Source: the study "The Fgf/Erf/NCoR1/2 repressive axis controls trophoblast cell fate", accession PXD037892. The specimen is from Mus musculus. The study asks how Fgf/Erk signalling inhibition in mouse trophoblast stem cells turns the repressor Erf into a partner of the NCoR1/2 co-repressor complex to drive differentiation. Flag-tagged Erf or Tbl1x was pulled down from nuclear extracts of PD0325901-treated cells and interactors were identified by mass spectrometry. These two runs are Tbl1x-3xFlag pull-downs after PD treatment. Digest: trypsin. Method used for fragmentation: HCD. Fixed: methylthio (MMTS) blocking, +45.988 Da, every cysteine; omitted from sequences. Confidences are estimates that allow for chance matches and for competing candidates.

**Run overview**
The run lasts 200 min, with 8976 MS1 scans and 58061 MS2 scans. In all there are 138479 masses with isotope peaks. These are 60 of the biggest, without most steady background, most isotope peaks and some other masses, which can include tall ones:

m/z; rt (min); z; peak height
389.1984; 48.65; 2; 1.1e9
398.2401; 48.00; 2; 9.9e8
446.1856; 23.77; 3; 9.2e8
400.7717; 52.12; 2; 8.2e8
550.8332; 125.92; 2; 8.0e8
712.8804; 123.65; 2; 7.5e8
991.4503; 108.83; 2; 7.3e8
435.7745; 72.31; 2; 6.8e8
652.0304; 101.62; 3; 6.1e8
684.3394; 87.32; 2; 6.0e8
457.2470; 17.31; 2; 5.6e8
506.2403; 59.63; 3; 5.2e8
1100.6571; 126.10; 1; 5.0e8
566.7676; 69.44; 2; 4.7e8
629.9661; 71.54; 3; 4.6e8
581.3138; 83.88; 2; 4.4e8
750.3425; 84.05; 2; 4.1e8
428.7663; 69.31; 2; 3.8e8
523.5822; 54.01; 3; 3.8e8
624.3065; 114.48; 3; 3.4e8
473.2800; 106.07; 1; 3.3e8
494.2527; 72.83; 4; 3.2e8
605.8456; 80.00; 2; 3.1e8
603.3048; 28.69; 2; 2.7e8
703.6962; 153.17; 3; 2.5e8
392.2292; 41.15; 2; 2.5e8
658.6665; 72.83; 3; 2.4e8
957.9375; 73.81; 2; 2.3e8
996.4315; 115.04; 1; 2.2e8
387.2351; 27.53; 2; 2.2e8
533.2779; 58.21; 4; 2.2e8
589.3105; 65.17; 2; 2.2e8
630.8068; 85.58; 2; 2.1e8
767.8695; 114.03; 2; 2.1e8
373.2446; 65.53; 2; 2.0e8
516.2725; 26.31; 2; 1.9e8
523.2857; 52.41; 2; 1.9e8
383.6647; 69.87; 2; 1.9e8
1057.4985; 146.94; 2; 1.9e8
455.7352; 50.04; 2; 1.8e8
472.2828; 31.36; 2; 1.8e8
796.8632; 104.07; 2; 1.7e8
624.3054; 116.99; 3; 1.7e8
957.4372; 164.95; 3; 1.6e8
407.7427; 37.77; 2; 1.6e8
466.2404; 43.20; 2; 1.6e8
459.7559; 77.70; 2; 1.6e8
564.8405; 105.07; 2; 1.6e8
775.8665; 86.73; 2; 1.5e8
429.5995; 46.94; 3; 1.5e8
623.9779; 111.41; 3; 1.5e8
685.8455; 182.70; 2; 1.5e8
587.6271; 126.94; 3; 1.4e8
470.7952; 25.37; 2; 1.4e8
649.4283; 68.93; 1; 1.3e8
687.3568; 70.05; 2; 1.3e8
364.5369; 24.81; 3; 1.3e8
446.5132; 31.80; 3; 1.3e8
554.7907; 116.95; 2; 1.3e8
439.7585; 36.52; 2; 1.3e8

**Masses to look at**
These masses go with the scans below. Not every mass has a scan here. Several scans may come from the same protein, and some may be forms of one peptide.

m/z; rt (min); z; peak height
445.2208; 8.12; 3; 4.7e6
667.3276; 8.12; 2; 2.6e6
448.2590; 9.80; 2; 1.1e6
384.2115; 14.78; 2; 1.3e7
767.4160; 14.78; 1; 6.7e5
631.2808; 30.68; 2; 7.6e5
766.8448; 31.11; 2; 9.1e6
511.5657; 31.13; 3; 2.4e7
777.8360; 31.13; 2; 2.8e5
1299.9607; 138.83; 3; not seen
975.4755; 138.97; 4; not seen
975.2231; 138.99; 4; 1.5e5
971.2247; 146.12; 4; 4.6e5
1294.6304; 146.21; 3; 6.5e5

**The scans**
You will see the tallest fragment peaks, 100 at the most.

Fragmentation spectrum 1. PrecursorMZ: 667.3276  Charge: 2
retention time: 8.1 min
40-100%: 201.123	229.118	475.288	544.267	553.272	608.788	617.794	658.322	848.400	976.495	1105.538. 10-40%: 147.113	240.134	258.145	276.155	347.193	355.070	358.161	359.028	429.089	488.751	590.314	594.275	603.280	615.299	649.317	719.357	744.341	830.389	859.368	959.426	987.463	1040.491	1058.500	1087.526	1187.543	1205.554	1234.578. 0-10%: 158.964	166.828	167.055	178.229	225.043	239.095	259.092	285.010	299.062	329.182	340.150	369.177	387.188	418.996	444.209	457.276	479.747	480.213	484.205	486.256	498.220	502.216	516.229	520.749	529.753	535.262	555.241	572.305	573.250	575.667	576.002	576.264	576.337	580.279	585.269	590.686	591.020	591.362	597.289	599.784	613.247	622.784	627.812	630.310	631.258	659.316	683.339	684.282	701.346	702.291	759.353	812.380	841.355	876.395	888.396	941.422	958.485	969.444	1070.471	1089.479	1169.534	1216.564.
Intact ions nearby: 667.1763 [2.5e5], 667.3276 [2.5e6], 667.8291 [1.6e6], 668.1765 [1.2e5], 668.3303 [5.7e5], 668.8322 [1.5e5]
Ranked matches:
  VEEKEEDKAEK (high, 99%)
Protein: Nuclear receptor corepressor 1 (Ncor1, Q60974)
Annotated peaks: y9++ (553.272), y7 (848.400), prec-H2O++ (658.322), b2 (229.118), y9-H2O++ (544.267), y9 (1105.538), y10++ (617.794), y8 (976.495), y10-H2O++ (608.788), a2 (201.123), y4 (475.288), b7 (859.368), b10 (1187.543), y6 (719.357), y8++ (488.751), y3 (347.193), y1 (147.113), y2-H2O (258.145), y7-H2O (830.389), b3 (358.161), b10++ (594.275), y2 (276.155), b9 (1058.500), y5 (590.314), b8 (987.463), y9-H2O (1087.526), b5 (615.299), b9-H2O (1040.491), b6 (744.341), y10 (1234.578), y6-H2O (701.346), b4 (486.256), int(EE) (259.092), int(EEK-H2O) (369.177), int(EEK) (387.188), b5-H2O (597.289), b9-H2O++ (520.749), y4-H2O (457.276), b9++ (529.753), b10-H2O (1169.534), int(KEED) (502.216), y8-H2O++ (479.747), y8-H2O (958.485), b10-H2O++ (585.269), b7-H2O (841.355), y5-H2O (572.305), y3-H2O (329.182), int(EDKA) (444.209), y10-H2O (1216.564), b3-H2O (340.150), b8-H2O (969.444), int(EEKE) (516.229)

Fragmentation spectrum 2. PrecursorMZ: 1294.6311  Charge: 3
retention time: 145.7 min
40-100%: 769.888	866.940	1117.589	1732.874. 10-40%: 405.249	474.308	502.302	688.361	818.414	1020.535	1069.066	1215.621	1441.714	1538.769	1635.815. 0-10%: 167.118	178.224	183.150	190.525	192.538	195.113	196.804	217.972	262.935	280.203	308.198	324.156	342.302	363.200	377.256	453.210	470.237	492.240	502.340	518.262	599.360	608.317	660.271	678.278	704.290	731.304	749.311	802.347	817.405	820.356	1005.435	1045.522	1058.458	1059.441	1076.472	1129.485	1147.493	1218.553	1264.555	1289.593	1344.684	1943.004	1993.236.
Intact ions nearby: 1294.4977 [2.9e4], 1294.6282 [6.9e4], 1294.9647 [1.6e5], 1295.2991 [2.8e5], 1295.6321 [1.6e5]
Ranked matches:
  SMTSEAAAANAAAAATEEPPPPLPPPPEPISTEPVETSR (high, 99%)
Protein: Nuclear receptor corepressor 1 (Ncor1, Q60974)
Annotated peaks: y16++ (866.940), y14++ (769.888), y21++ (1117.589), y16 (1732.874), int(PPPPL) (502.302), y15++ (818.414), y19++ (1020.535), y14 (1538.769), y11 (1215.621), y15 (1635.815), y13 (1441.714), int(PPPL) (405.249), y6 (688.361), y20++ (1069.066), int(PP) (195.113), b11 (1005.435), int(PPL) (308.198), y18 (1943.004), b12 (1076.472), b8-H2O (731.304), b9-H2O (802.347), b9 (820.356), y11++ (608.317), b13 (1147.493), y3 (363.200), b8 (749.311), b7 (678.278), b12-NH3 (1059.441), b7-H2O (660.271), y7 (817.405), int(PPPPE) (518.262), y12 (1344.684), b12-H2O (1058.458), int(EPP) (324.156), b13-H2O (1129.485), int(PP-CO) (167.118), b15 (1289.593), b14 (1218.553), y4 (492.240)

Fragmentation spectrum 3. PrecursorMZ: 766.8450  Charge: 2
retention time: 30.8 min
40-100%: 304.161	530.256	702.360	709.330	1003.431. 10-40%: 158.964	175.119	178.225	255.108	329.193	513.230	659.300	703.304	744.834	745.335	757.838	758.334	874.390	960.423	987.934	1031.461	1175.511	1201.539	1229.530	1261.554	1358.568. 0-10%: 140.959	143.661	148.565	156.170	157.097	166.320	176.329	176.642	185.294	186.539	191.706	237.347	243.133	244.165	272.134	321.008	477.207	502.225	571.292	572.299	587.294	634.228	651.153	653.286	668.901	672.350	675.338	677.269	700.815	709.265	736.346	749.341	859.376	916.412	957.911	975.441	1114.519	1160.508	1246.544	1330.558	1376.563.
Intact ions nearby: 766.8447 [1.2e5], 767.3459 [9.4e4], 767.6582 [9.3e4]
Ranked matches:
  DRTEATAEEPEER (high, 99%)
Protein: Nuclear receptor corepressor 1 (Ncor1, Q60974)
Annotated peaks: y12++ (709.330), b9 (1003.431), y4 (530.256), y2 (304.161), b11 (1229.530), prec-NH3++ (758.334), y1 (175.119), prec-H2O++ (757.838), b8 (874.390), y9 (1031.461), y5 (659.300), y8 (960.423), b12 (1358.568), y11 (1261.554), b2-NH3 (255.108), y4-NH3 (513.230), a11 (1201.539), b4 (502.225), y10 (1160.508), a9 (975.441), y7 (859.376), b2 (272.134), y12-NH3++ (700.815)

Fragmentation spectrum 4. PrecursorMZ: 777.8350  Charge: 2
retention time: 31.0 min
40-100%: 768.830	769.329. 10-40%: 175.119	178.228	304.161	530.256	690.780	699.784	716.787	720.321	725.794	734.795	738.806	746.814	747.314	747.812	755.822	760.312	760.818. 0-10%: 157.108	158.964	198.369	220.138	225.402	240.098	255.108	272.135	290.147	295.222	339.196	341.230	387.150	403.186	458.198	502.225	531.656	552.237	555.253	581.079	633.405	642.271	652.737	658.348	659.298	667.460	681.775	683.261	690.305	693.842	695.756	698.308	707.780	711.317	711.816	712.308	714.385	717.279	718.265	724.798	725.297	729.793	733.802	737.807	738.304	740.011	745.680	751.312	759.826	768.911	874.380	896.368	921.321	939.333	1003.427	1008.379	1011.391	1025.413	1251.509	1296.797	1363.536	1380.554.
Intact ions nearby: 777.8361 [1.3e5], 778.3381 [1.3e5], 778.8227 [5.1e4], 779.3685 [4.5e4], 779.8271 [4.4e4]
Compared with scan 3, the neutral mass is about 21.98 Da heavier. The peaks in common include that scan's b2, b4, y1, y2, y4 and y5. Moved by the same mass, divided by the ion's charge: that scan's b8 to 896.368, b9 to 1025.413, b11 to 1251.509, b12 to 1380.554, y12++ to 720.321.
Ranked matches:
  DRTEATAEEPEER, carrying a sodium ion in place of a proton (+21.982 Da) at an undetermined site (fairly high, 90%)
Protein: Nuclear receptor corepressor 1 (Ncor1, Q60974)
Annotated peaks: prec-NH3++ (769.329), prec-H2O++ (768.830), y12++ (720.321), y1 (175.119), y4 (530.256), y2 (304.161), b12++ (690.780), b12 (1380.554), b11 (1251.509), y5 (659.298), y11++ (642.271), b2 (272.135), b2-NH3 (255.108), b12-NH3 (1363.536), b4 (502.225), y12-H2O++ (711.317), b9 (1025.413), y1-H2O (157.108), b8 (896.368), b12-H2O++ (681.775), b9-NH3 (1008.379), b5-H2O (555.253)

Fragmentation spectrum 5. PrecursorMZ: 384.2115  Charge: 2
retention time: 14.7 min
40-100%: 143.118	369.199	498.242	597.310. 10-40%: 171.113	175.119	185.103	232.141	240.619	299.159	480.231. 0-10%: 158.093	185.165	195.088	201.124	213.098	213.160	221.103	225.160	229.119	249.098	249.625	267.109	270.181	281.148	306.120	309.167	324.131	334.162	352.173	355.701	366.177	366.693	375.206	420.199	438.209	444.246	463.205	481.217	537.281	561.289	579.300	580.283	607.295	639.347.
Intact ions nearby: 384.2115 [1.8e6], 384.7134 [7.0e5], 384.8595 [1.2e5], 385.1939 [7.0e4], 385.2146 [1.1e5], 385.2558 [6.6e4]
Ranked matches:
  GLVEHGR (high, 99%)
Protein: Nuclear receptor corepressor 1 (Ncor1, Q60974)
Annotated peaks: y4 (498.242), y5 (597.310), y3 (369.199), a2 (143.118), y5++ (299.159), b2 (171.113), y2 (232.141), y4-H2O++ (240.619), y4-H2O (480.231), y1 (175.119), y3-NH3 (352.173), b3 (270.181), int(VE-CO) (201.124), y4++ (249.625), y6++ (355.701), int(VE) (229.119), y5-NH3 (580.283), int(EH) (267.109), int(LV-CO) (185.165), int(EH-H2O) (249.098), int(VEH) (366.177), y4-NH3 (481.217), y5-H2O (579.300), int(LV) (213.160), int(HG) (195.088), int(EHG-H2O) (306.120), int(EHG) (324.131), prec-H2O++ (375.206), y1-NH3 (158.093)

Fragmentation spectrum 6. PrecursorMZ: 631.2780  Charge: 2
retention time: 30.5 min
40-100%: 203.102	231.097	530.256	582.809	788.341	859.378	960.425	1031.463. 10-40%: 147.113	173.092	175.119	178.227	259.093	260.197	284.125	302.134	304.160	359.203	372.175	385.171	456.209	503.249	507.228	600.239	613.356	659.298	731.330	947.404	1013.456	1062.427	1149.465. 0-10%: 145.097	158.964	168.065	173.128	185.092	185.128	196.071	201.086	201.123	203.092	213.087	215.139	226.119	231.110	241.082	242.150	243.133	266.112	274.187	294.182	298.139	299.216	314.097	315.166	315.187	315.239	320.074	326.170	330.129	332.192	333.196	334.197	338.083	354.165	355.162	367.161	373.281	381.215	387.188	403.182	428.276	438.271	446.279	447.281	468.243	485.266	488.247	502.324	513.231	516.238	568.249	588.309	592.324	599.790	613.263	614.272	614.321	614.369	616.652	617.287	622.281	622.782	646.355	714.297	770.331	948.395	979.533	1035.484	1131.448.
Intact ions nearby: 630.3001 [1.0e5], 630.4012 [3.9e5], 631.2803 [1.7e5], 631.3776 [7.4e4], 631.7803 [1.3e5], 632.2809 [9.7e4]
Against scan 3, this peptide measures about 271.13 Da lighter. Recurring here: scan 3's y1, y2, y4, y5, y7, y8 and y9. Shifted by that mass: that scan's b4 to 231.097 (b2 here).
Ranked matches:
  TEATAEEPEER (high, 99%)
Protein: Nuclear receptor corepressor 1 (Ncor1, Q60974)
Annotated peaks: b2 (231.097), y9 (1031.463), y8 (960.425), y7 (859.378), a2 (203.102), y6 (788.341), y4 (530.256), y5 (659.298), b3 (302.134), y1 (175.119), int(EE) (259.093), int(AT) (173.092), y2 (304.160), b4-H2O (385.171), y9-H2O (1013.456), y9-H2O++ (507.228), b5-H2O (456.209), b3-H2O (284.125), b4 (403.182), prec-H2O++ iso1 (622.782), prec-H2O++ (622.281), int(AT-CO) (145.097), y6-H2O (770.331), int(AEE) (330.129), int(EA) (201.086), b2-H2O (213.087), y4-NH3 (513.231), y9++ (516.238), b7-H2O (714.297), int(EE-H2O) (241.082)

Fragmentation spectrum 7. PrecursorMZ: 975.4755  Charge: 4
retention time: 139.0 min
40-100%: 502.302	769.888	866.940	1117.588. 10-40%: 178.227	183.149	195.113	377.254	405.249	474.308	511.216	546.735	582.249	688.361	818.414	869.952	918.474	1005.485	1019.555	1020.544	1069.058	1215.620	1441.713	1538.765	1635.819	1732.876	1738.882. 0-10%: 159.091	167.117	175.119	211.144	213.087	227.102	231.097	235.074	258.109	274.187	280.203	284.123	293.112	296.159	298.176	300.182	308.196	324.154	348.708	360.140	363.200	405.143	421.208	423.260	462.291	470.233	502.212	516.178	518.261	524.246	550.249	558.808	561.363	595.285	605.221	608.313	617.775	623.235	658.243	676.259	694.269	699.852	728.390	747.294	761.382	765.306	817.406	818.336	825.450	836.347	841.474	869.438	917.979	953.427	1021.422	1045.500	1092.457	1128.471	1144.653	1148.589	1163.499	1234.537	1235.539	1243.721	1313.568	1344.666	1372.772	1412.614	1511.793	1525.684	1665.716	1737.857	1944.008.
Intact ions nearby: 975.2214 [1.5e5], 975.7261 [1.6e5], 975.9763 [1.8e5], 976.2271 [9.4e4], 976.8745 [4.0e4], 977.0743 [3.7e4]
Ranked matches:
  SM(ox)TSEAAAANAAAAATEEPPPPLPPPPEPISTEPVETSR via the M+1 peak (high, 99%)
Protein: Nuclear receptor corepressor 1 (Ncor1, Q60974)
Annotated peaks: y16++ (866.940), y21++ (1117.588), y14++ (769.888), int(PPPPL) (502.302), y11 (1215.620), y19++ (1020.544), y16 (1732.876), y15++ (818.414), y14 (1538.765), y6 (688.361), int(PPPL) (405.249), y13 (1441.713), y20++ (1069.058), y9 (1005.485), y15 (1635.819), int(PP) (195.113), int(PL-CO) (183.149), int(PPPPE) (518.261), b8 (765.306), int(PPL) (308.196), int(PL) (211.144), y11++ (608.313), b2 (235.074), b11 (1021.422), b7 (694.269), int(EPP) (324.154), y7 (817.406), int(TEE) (360.140), b13 (1163.499), b9 (836.347), b7-H2O (676.259), int(TE) (231.097), int(EPPP) (421.208), b9-H2O (818.336), int(PP-CO) (167.117), y3 (363.200), b14 iso1 (1235.539), b12 (1092.457), y12 (1344.666), int(EP) (227.102), b8-H2O (747.294), b4-H2O (405.143), int(PIS) (298.176), b6 (623.235), b14 (1234.537), b6-H2O (605.221), int(TE-H2O) (213.087), y5++ (296.159), y1 (175.119), y14-NH3++ (761.382)

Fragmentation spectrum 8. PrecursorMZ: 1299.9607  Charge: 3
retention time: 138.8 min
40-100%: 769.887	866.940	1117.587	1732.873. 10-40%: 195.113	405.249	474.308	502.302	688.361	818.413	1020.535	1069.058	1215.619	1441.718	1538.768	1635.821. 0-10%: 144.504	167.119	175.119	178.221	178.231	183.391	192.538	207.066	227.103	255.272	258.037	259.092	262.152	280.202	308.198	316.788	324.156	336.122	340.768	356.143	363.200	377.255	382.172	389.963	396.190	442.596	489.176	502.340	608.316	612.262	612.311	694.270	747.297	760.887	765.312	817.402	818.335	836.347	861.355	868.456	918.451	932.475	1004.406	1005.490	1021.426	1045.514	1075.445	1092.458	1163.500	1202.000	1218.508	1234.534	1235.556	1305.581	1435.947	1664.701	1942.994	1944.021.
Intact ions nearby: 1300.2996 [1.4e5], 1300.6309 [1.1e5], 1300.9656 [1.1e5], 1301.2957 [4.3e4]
Compared with scan 2, the neutral mass is about 15.99 Da heavier. Shared peaks include that scan's y15, y15++, y16, y16++, y18, y19++, y20++ and y21++. Shifted by that mass: scan 2's b7 to 694.270, b8 to 765.312, b9 to 836.347, b11 to 1021.426, b12 to 1092.458.
Ranked matches:
  SM(ox)TSEAAAANAAAAATEEPPPPLPPPPEPISTEPVETSR (high, 99%)
Protein: Nuclear receptor corepressor 1 (Ncor1, Q60974)
Annotated peaks: y16++ (866.940), y16 (1732.873), y14++ (769.887), y21++ (1117.587), int(PPPPL) (502.302), y19++ (1020.535), y15++ (818.413), y14 (1538.768), y15 (1635.821), y11 (1215.619), y20++ (1069.058), y6 (688.361), int(PPPL) (405.249), y13 (1441.718), int(PP) (195.113), y18 (1942.994), b11 (1021.426), b8 (765.312), y11++ (608.316), int(PPL) (308.198), b9 (836.347), y9 (1005.490), b18 (1664.701), b9-H2O (818.335), b15 (1305.581), y3 (363.200), b13 (1163.500), int(EPP) (324.156), y1 (175.119), int(PP-CO) (167.119), y8 (918.451), b12-NH3 (1075.445), b8-H2O (747.297), b7 (694.270), b12 (1092.458), b14 (1234.534), y2 (262.152), int(EEP) (356.143), int(EP) (227.103), y14-H2O++ (760.887), y7 (817.402), b11-NH3 (1004.406), b3 (336.122), int(EE) (259.092)

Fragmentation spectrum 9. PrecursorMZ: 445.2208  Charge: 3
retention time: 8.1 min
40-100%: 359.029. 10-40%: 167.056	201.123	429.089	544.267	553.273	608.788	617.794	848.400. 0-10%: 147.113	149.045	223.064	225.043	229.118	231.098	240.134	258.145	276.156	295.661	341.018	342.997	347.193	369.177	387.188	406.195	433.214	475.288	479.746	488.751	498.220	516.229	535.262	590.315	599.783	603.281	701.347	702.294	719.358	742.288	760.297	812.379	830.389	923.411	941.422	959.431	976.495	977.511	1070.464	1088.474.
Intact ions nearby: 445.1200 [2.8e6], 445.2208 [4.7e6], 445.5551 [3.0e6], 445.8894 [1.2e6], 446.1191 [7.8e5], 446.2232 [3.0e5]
Same neutral mass as scan 1, at another charge and at about the same time. The peaks in common include that scan's y4, y5, y6, y7, y8, y8++, y9++ and y10++.
Ranked matches:
  VEEKEEDKAEK (high, 99%)
Protein: Nuclear receptor corepressor 1 (Ncor1, Q60974)
Annotated peaks: y10-H2O++ (608.788), y10++ (617.794), y9-H2O++ (544.267), y9++ (553.273), a2 (201.123), y7 (848.400), y8++ (488.751), b2 (229.118), y1 (147.113), y6 (719.358), y4 (475.288), y3 (347.193), y7-H2O (830.389), y5 (590.315), y5++ (295.661), y8 (976.495), y2-H2O (258.145), y2 (276.156), int(EEK-H2O) (369.177), y6-H2O (701.347), y8-H2O++ (479.746), int(EEK) (387.188), int(EEKE) (516.229)

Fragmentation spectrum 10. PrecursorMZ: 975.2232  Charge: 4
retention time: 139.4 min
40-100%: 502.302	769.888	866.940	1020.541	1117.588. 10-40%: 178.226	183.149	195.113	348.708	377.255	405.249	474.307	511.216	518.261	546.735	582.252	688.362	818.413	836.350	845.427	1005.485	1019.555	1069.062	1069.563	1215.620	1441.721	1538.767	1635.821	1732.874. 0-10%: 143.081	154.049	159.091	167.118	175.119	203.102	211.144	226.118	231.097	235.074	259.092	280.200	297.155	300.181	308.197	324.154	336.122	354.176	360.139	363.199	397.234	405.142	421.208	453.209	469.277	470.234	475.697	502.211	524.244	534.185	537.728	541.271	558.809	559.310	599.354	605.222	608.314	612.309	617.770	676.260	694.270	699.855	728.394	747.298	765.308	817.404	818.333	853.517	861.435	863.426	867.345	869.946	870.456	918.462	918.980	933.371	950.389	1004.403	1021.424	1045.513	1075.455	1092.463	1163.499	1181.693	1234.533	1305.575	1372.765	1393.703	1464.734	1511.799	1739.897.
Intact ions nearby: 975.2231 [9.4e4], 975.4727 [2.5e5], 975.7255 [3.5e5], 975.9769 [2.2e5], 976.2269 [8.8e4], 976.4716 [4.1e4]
Same neutral mass as scan 8, in a different charge state. Shared peaks include that scan's y14++, y15, y15++, y16, y16++, y19++, y20++ and y21++.
Ranked matches:
  SM(ox)TSEAAAANAAAAATEEPPPPLPPPPEPISTEPVETSR (high, 99%)
Protein: Nuclear receptor corepressor 1 (Ncor1, Q60974)
Annotated peaks: y16++ (866.940), int(PPPPL) (502.302), y14++ (769.888), y21++ (1117.588), y19++ (1020.541), y6 (688.362), y15++ (818.413), y16 (1732.874), y11 (1215.620), y14 (1538.767), int(PPPL) (405.249), y9 (1005.485), y20++ iso1 (1069.563), y15 (1635.821), y20++ (1069.062), y13 (1441.721), int(PP) (195.113), int(PPPPE) (518.261), int(PL-CO) (183.149), b9 (836.350), b11 (1021.424), int(PPL) (308.197), y11++ (608.314), int(EPP) (324.154), y7 (817.404), b7 (694.270), b6-H2O (605.222), b8-H2O (747.298), b8 (765.308), b12 (1092.463), y3 (363.199), b13 (1163.499), b7-H2O (676.260), int(EPPP) (421.208), b10 (950.389), int(TEE) (360.139), b3 (336.122), int(PL) (211.144), int(TE) (231.097), int(PPPPLP) (599.354), b15 (1305.575), b9-H2O (818.333), b2 (235.074), b5-H2O (534.185), b11-NH3 (1004.403), int(PP-CO) (167.118), int(EE) (259.092), b14 (1234.533), y1 (175.119), int(AA) (143.081), b4-H2O (405.142), int(TE-CO) (203.102)

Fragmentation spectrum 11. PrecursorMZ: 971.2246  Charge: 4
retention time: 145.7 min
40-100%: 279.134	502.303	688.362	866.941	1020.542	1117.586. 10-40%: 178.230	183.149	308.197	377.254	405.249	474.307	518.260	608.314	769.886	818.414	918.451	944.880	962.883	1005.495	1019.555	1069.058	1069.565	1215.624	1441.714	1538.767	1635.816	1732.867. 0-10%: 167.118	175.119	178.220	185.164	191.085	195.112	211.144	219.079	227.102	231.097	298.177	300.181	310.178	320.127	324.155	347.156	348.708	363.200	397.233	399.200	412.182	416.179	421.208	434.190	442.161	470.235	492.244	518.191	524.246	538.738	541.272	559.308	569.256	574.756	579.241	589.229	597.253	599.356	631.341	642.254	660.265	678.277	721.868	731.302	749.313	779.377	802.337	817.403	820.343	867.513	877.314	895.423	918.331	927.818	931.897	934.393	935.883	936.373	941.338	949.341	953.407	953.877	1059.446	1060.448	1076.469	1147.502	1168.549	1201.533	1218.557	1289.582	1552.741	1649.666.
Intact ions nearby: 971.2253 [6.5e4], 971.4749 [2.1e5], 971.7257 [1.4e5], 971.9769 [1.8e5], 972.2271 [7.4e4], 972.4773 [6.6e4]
Same neutral mass as scan 2, in a different charge state and at about the same time. The peaks in common include that scan's y14++, y15, y15++, y16, y16++, y19++, y20++ and y21++.
Ranked matches:
  SMTSEAAAANAAAAATEEPPPPLPPPPEPISTEPVETSR (high, 99%)
Protein: Nuclear receptor corepressor 1 (Ncor1, Q60974)
Annotated peaks: y16++ (866.941), int(PPPPL) (502.303), y21++ (1117.586), y19++ (1020.542), y6 (688.362), y14++ (769.886), y11 (1215.624), int(PPPL) (405.249), y14 (1538.767), y15++ (818.414), y16 (1732.867), y15 (1635.816), y20++ iso1 (1069.565), y13 (1441.714), y11++ (608.314), y20++ (1069.058), int(PL-CO) (183.149), int(PPL) (308.197), y8 (918.451), int(PPPPE) (518.260), b8 (749.313), int(PP) (195.112), int(EPP) (324.155), int(EP) (227.102), b7-H2O (660.265), int(TE) (231.097), int(PPPPLP) (599.356), b6-H2O (589.229), int(PL) (211.144), int(EPPP) (421.208), b10 (934.393), b3 (320.127), b7 (678.277), b13 (1147.502), y7 (817.403), a2 (191.085), y1 (175.119), int(PP-CO) (167.118), b9-H2O (802.337), y3 (363.200), b12 (1076.469), b12-NH3 iso1 (1060.448), b8-H2O (731.302), b2 (219.079), b9 (820.343), int(PPPEPI) (631.341), y4 (492.244), int(PIS) (298.177), b12-NH3 (1059.446), b5-H2O (518.191), b15 (1289.582)

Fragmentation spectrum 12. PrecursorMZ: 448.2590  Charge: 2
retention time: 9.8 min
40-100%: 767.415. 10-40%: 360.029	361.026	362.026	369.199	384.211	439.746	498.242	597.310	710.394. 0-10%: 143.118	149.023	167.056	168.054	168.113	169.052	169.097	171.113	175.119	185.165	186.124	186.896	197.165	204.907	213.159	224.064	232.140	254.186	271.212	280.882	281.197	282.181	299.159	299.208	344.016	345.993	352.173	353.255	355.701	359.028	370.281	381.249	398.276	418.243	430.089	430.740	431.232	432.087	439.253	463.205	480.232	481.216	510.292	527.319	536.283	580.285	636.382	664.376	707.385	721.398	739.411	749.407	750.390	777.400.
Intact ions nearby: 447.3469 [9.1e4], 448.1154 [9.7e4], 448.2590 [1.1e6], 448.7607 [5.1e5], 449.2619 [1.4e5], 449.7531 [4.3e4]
Compared with scan 5, the neutral mass is about 128.10 Da heavier. Recurring here: that scan's y1, y2, y3, y4, y5, y5++ and y6++. Shifted by that mass: scan 5's b2 to 299.208 (b3 here), b3 to 398.276 (b4 here).
Ranked matches:
  KGLVEHGR (high, 99%)
Protein: Nuclear receptor corepressor 1 (Ncor1, Q60974)
Annotated peaks: y7 (767.415), prec-NH3++ (439.746), y5 (597.310), y4 (498.242), y3 (369.199), y6 (710.394), y7++ (384.211), prec-H2O++ (439.253), y6++ (355.701), b3 (299.208), y2 (232.140), b4 (398.276), b2-NH3 (169.097), b3-NH3 (282.181), y1 (175.119), a4 (370.281), b2 (186.124), y7-NH3 (750.390), b3-H2O (281.197), y5++ (299.159), b5 (527.319), a3 (271.212), y3-NH3 (352.173), b2-H2O (168.113), y4-H2O (480.232), b7 (721.398), int(LV-CO) (185.165), b6 (664.376), y5-NH3 (580.285), y7-H2O (749.407), int(GL-CO) (143.118), b4-NH3 (381.249), int(GL) (171.113), int(LV) (213.159), y4-NH3 (481.216), a6 (636.382), b5-NH3 (510.292)

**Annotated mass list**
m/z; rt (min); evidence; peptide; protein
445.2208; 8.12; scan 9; VEEKEEDKAEK; Ncor1
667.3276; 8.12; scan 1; VEEKEEDKAEK; Ncor1
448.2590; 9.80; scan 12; KGLVEHGR; Ncor1
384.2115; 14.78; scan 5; GLVEHGR; Ncor1
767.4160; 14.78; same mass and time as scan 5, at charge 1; GLVEHGR; Ncor1
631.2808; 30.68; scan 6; TEATAEEPEER; Ncor1
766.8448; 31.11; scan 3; DRTEATAEEPEER; Ncor1
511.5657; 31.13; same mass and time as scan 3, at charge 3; DRTEATAEEPEER; Ncor1
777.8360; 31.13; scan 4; DRTEATAEEPEER, carrying a sodium ion in place of a proton (+21.982 Da) at an undetermined site; Ncor1
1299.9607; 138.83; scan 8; SM(ox)TSEAAAANAAAAATEEPPPPLPPPPEPISTEPVETSR; Ncor1
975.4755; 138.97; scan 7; SM(ox)TSEAAAANAAAAATEEPPPPLPPPPEPISTEPVETSR via the M+1 peak; Ncor1
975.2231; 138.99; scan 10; SM(ox)TSEAAAANAAAAATEEPPPPLPPPPEPISTEPVETSR; Ncor1
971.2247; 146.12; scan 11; SMTSEAAAANAAAAATEEPPPPLPPPPEPISTEPVETSR; Ncor1
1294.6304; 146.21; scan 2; SMTSEAAAANAAAAATEEPPPPLPPPPEPISTEPVETSR; Ncor1

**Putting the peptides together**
- Scans 1, 2, 3, 4, 5, 6, 7, 8, 9, 10, 11 and 12: 6 peptides of Nuclear receptor corepressor 1 (Ncor1, Q60974). These scans cover residues 514-524, 552-564, 588-626 and 637-644 of its 2453 residues.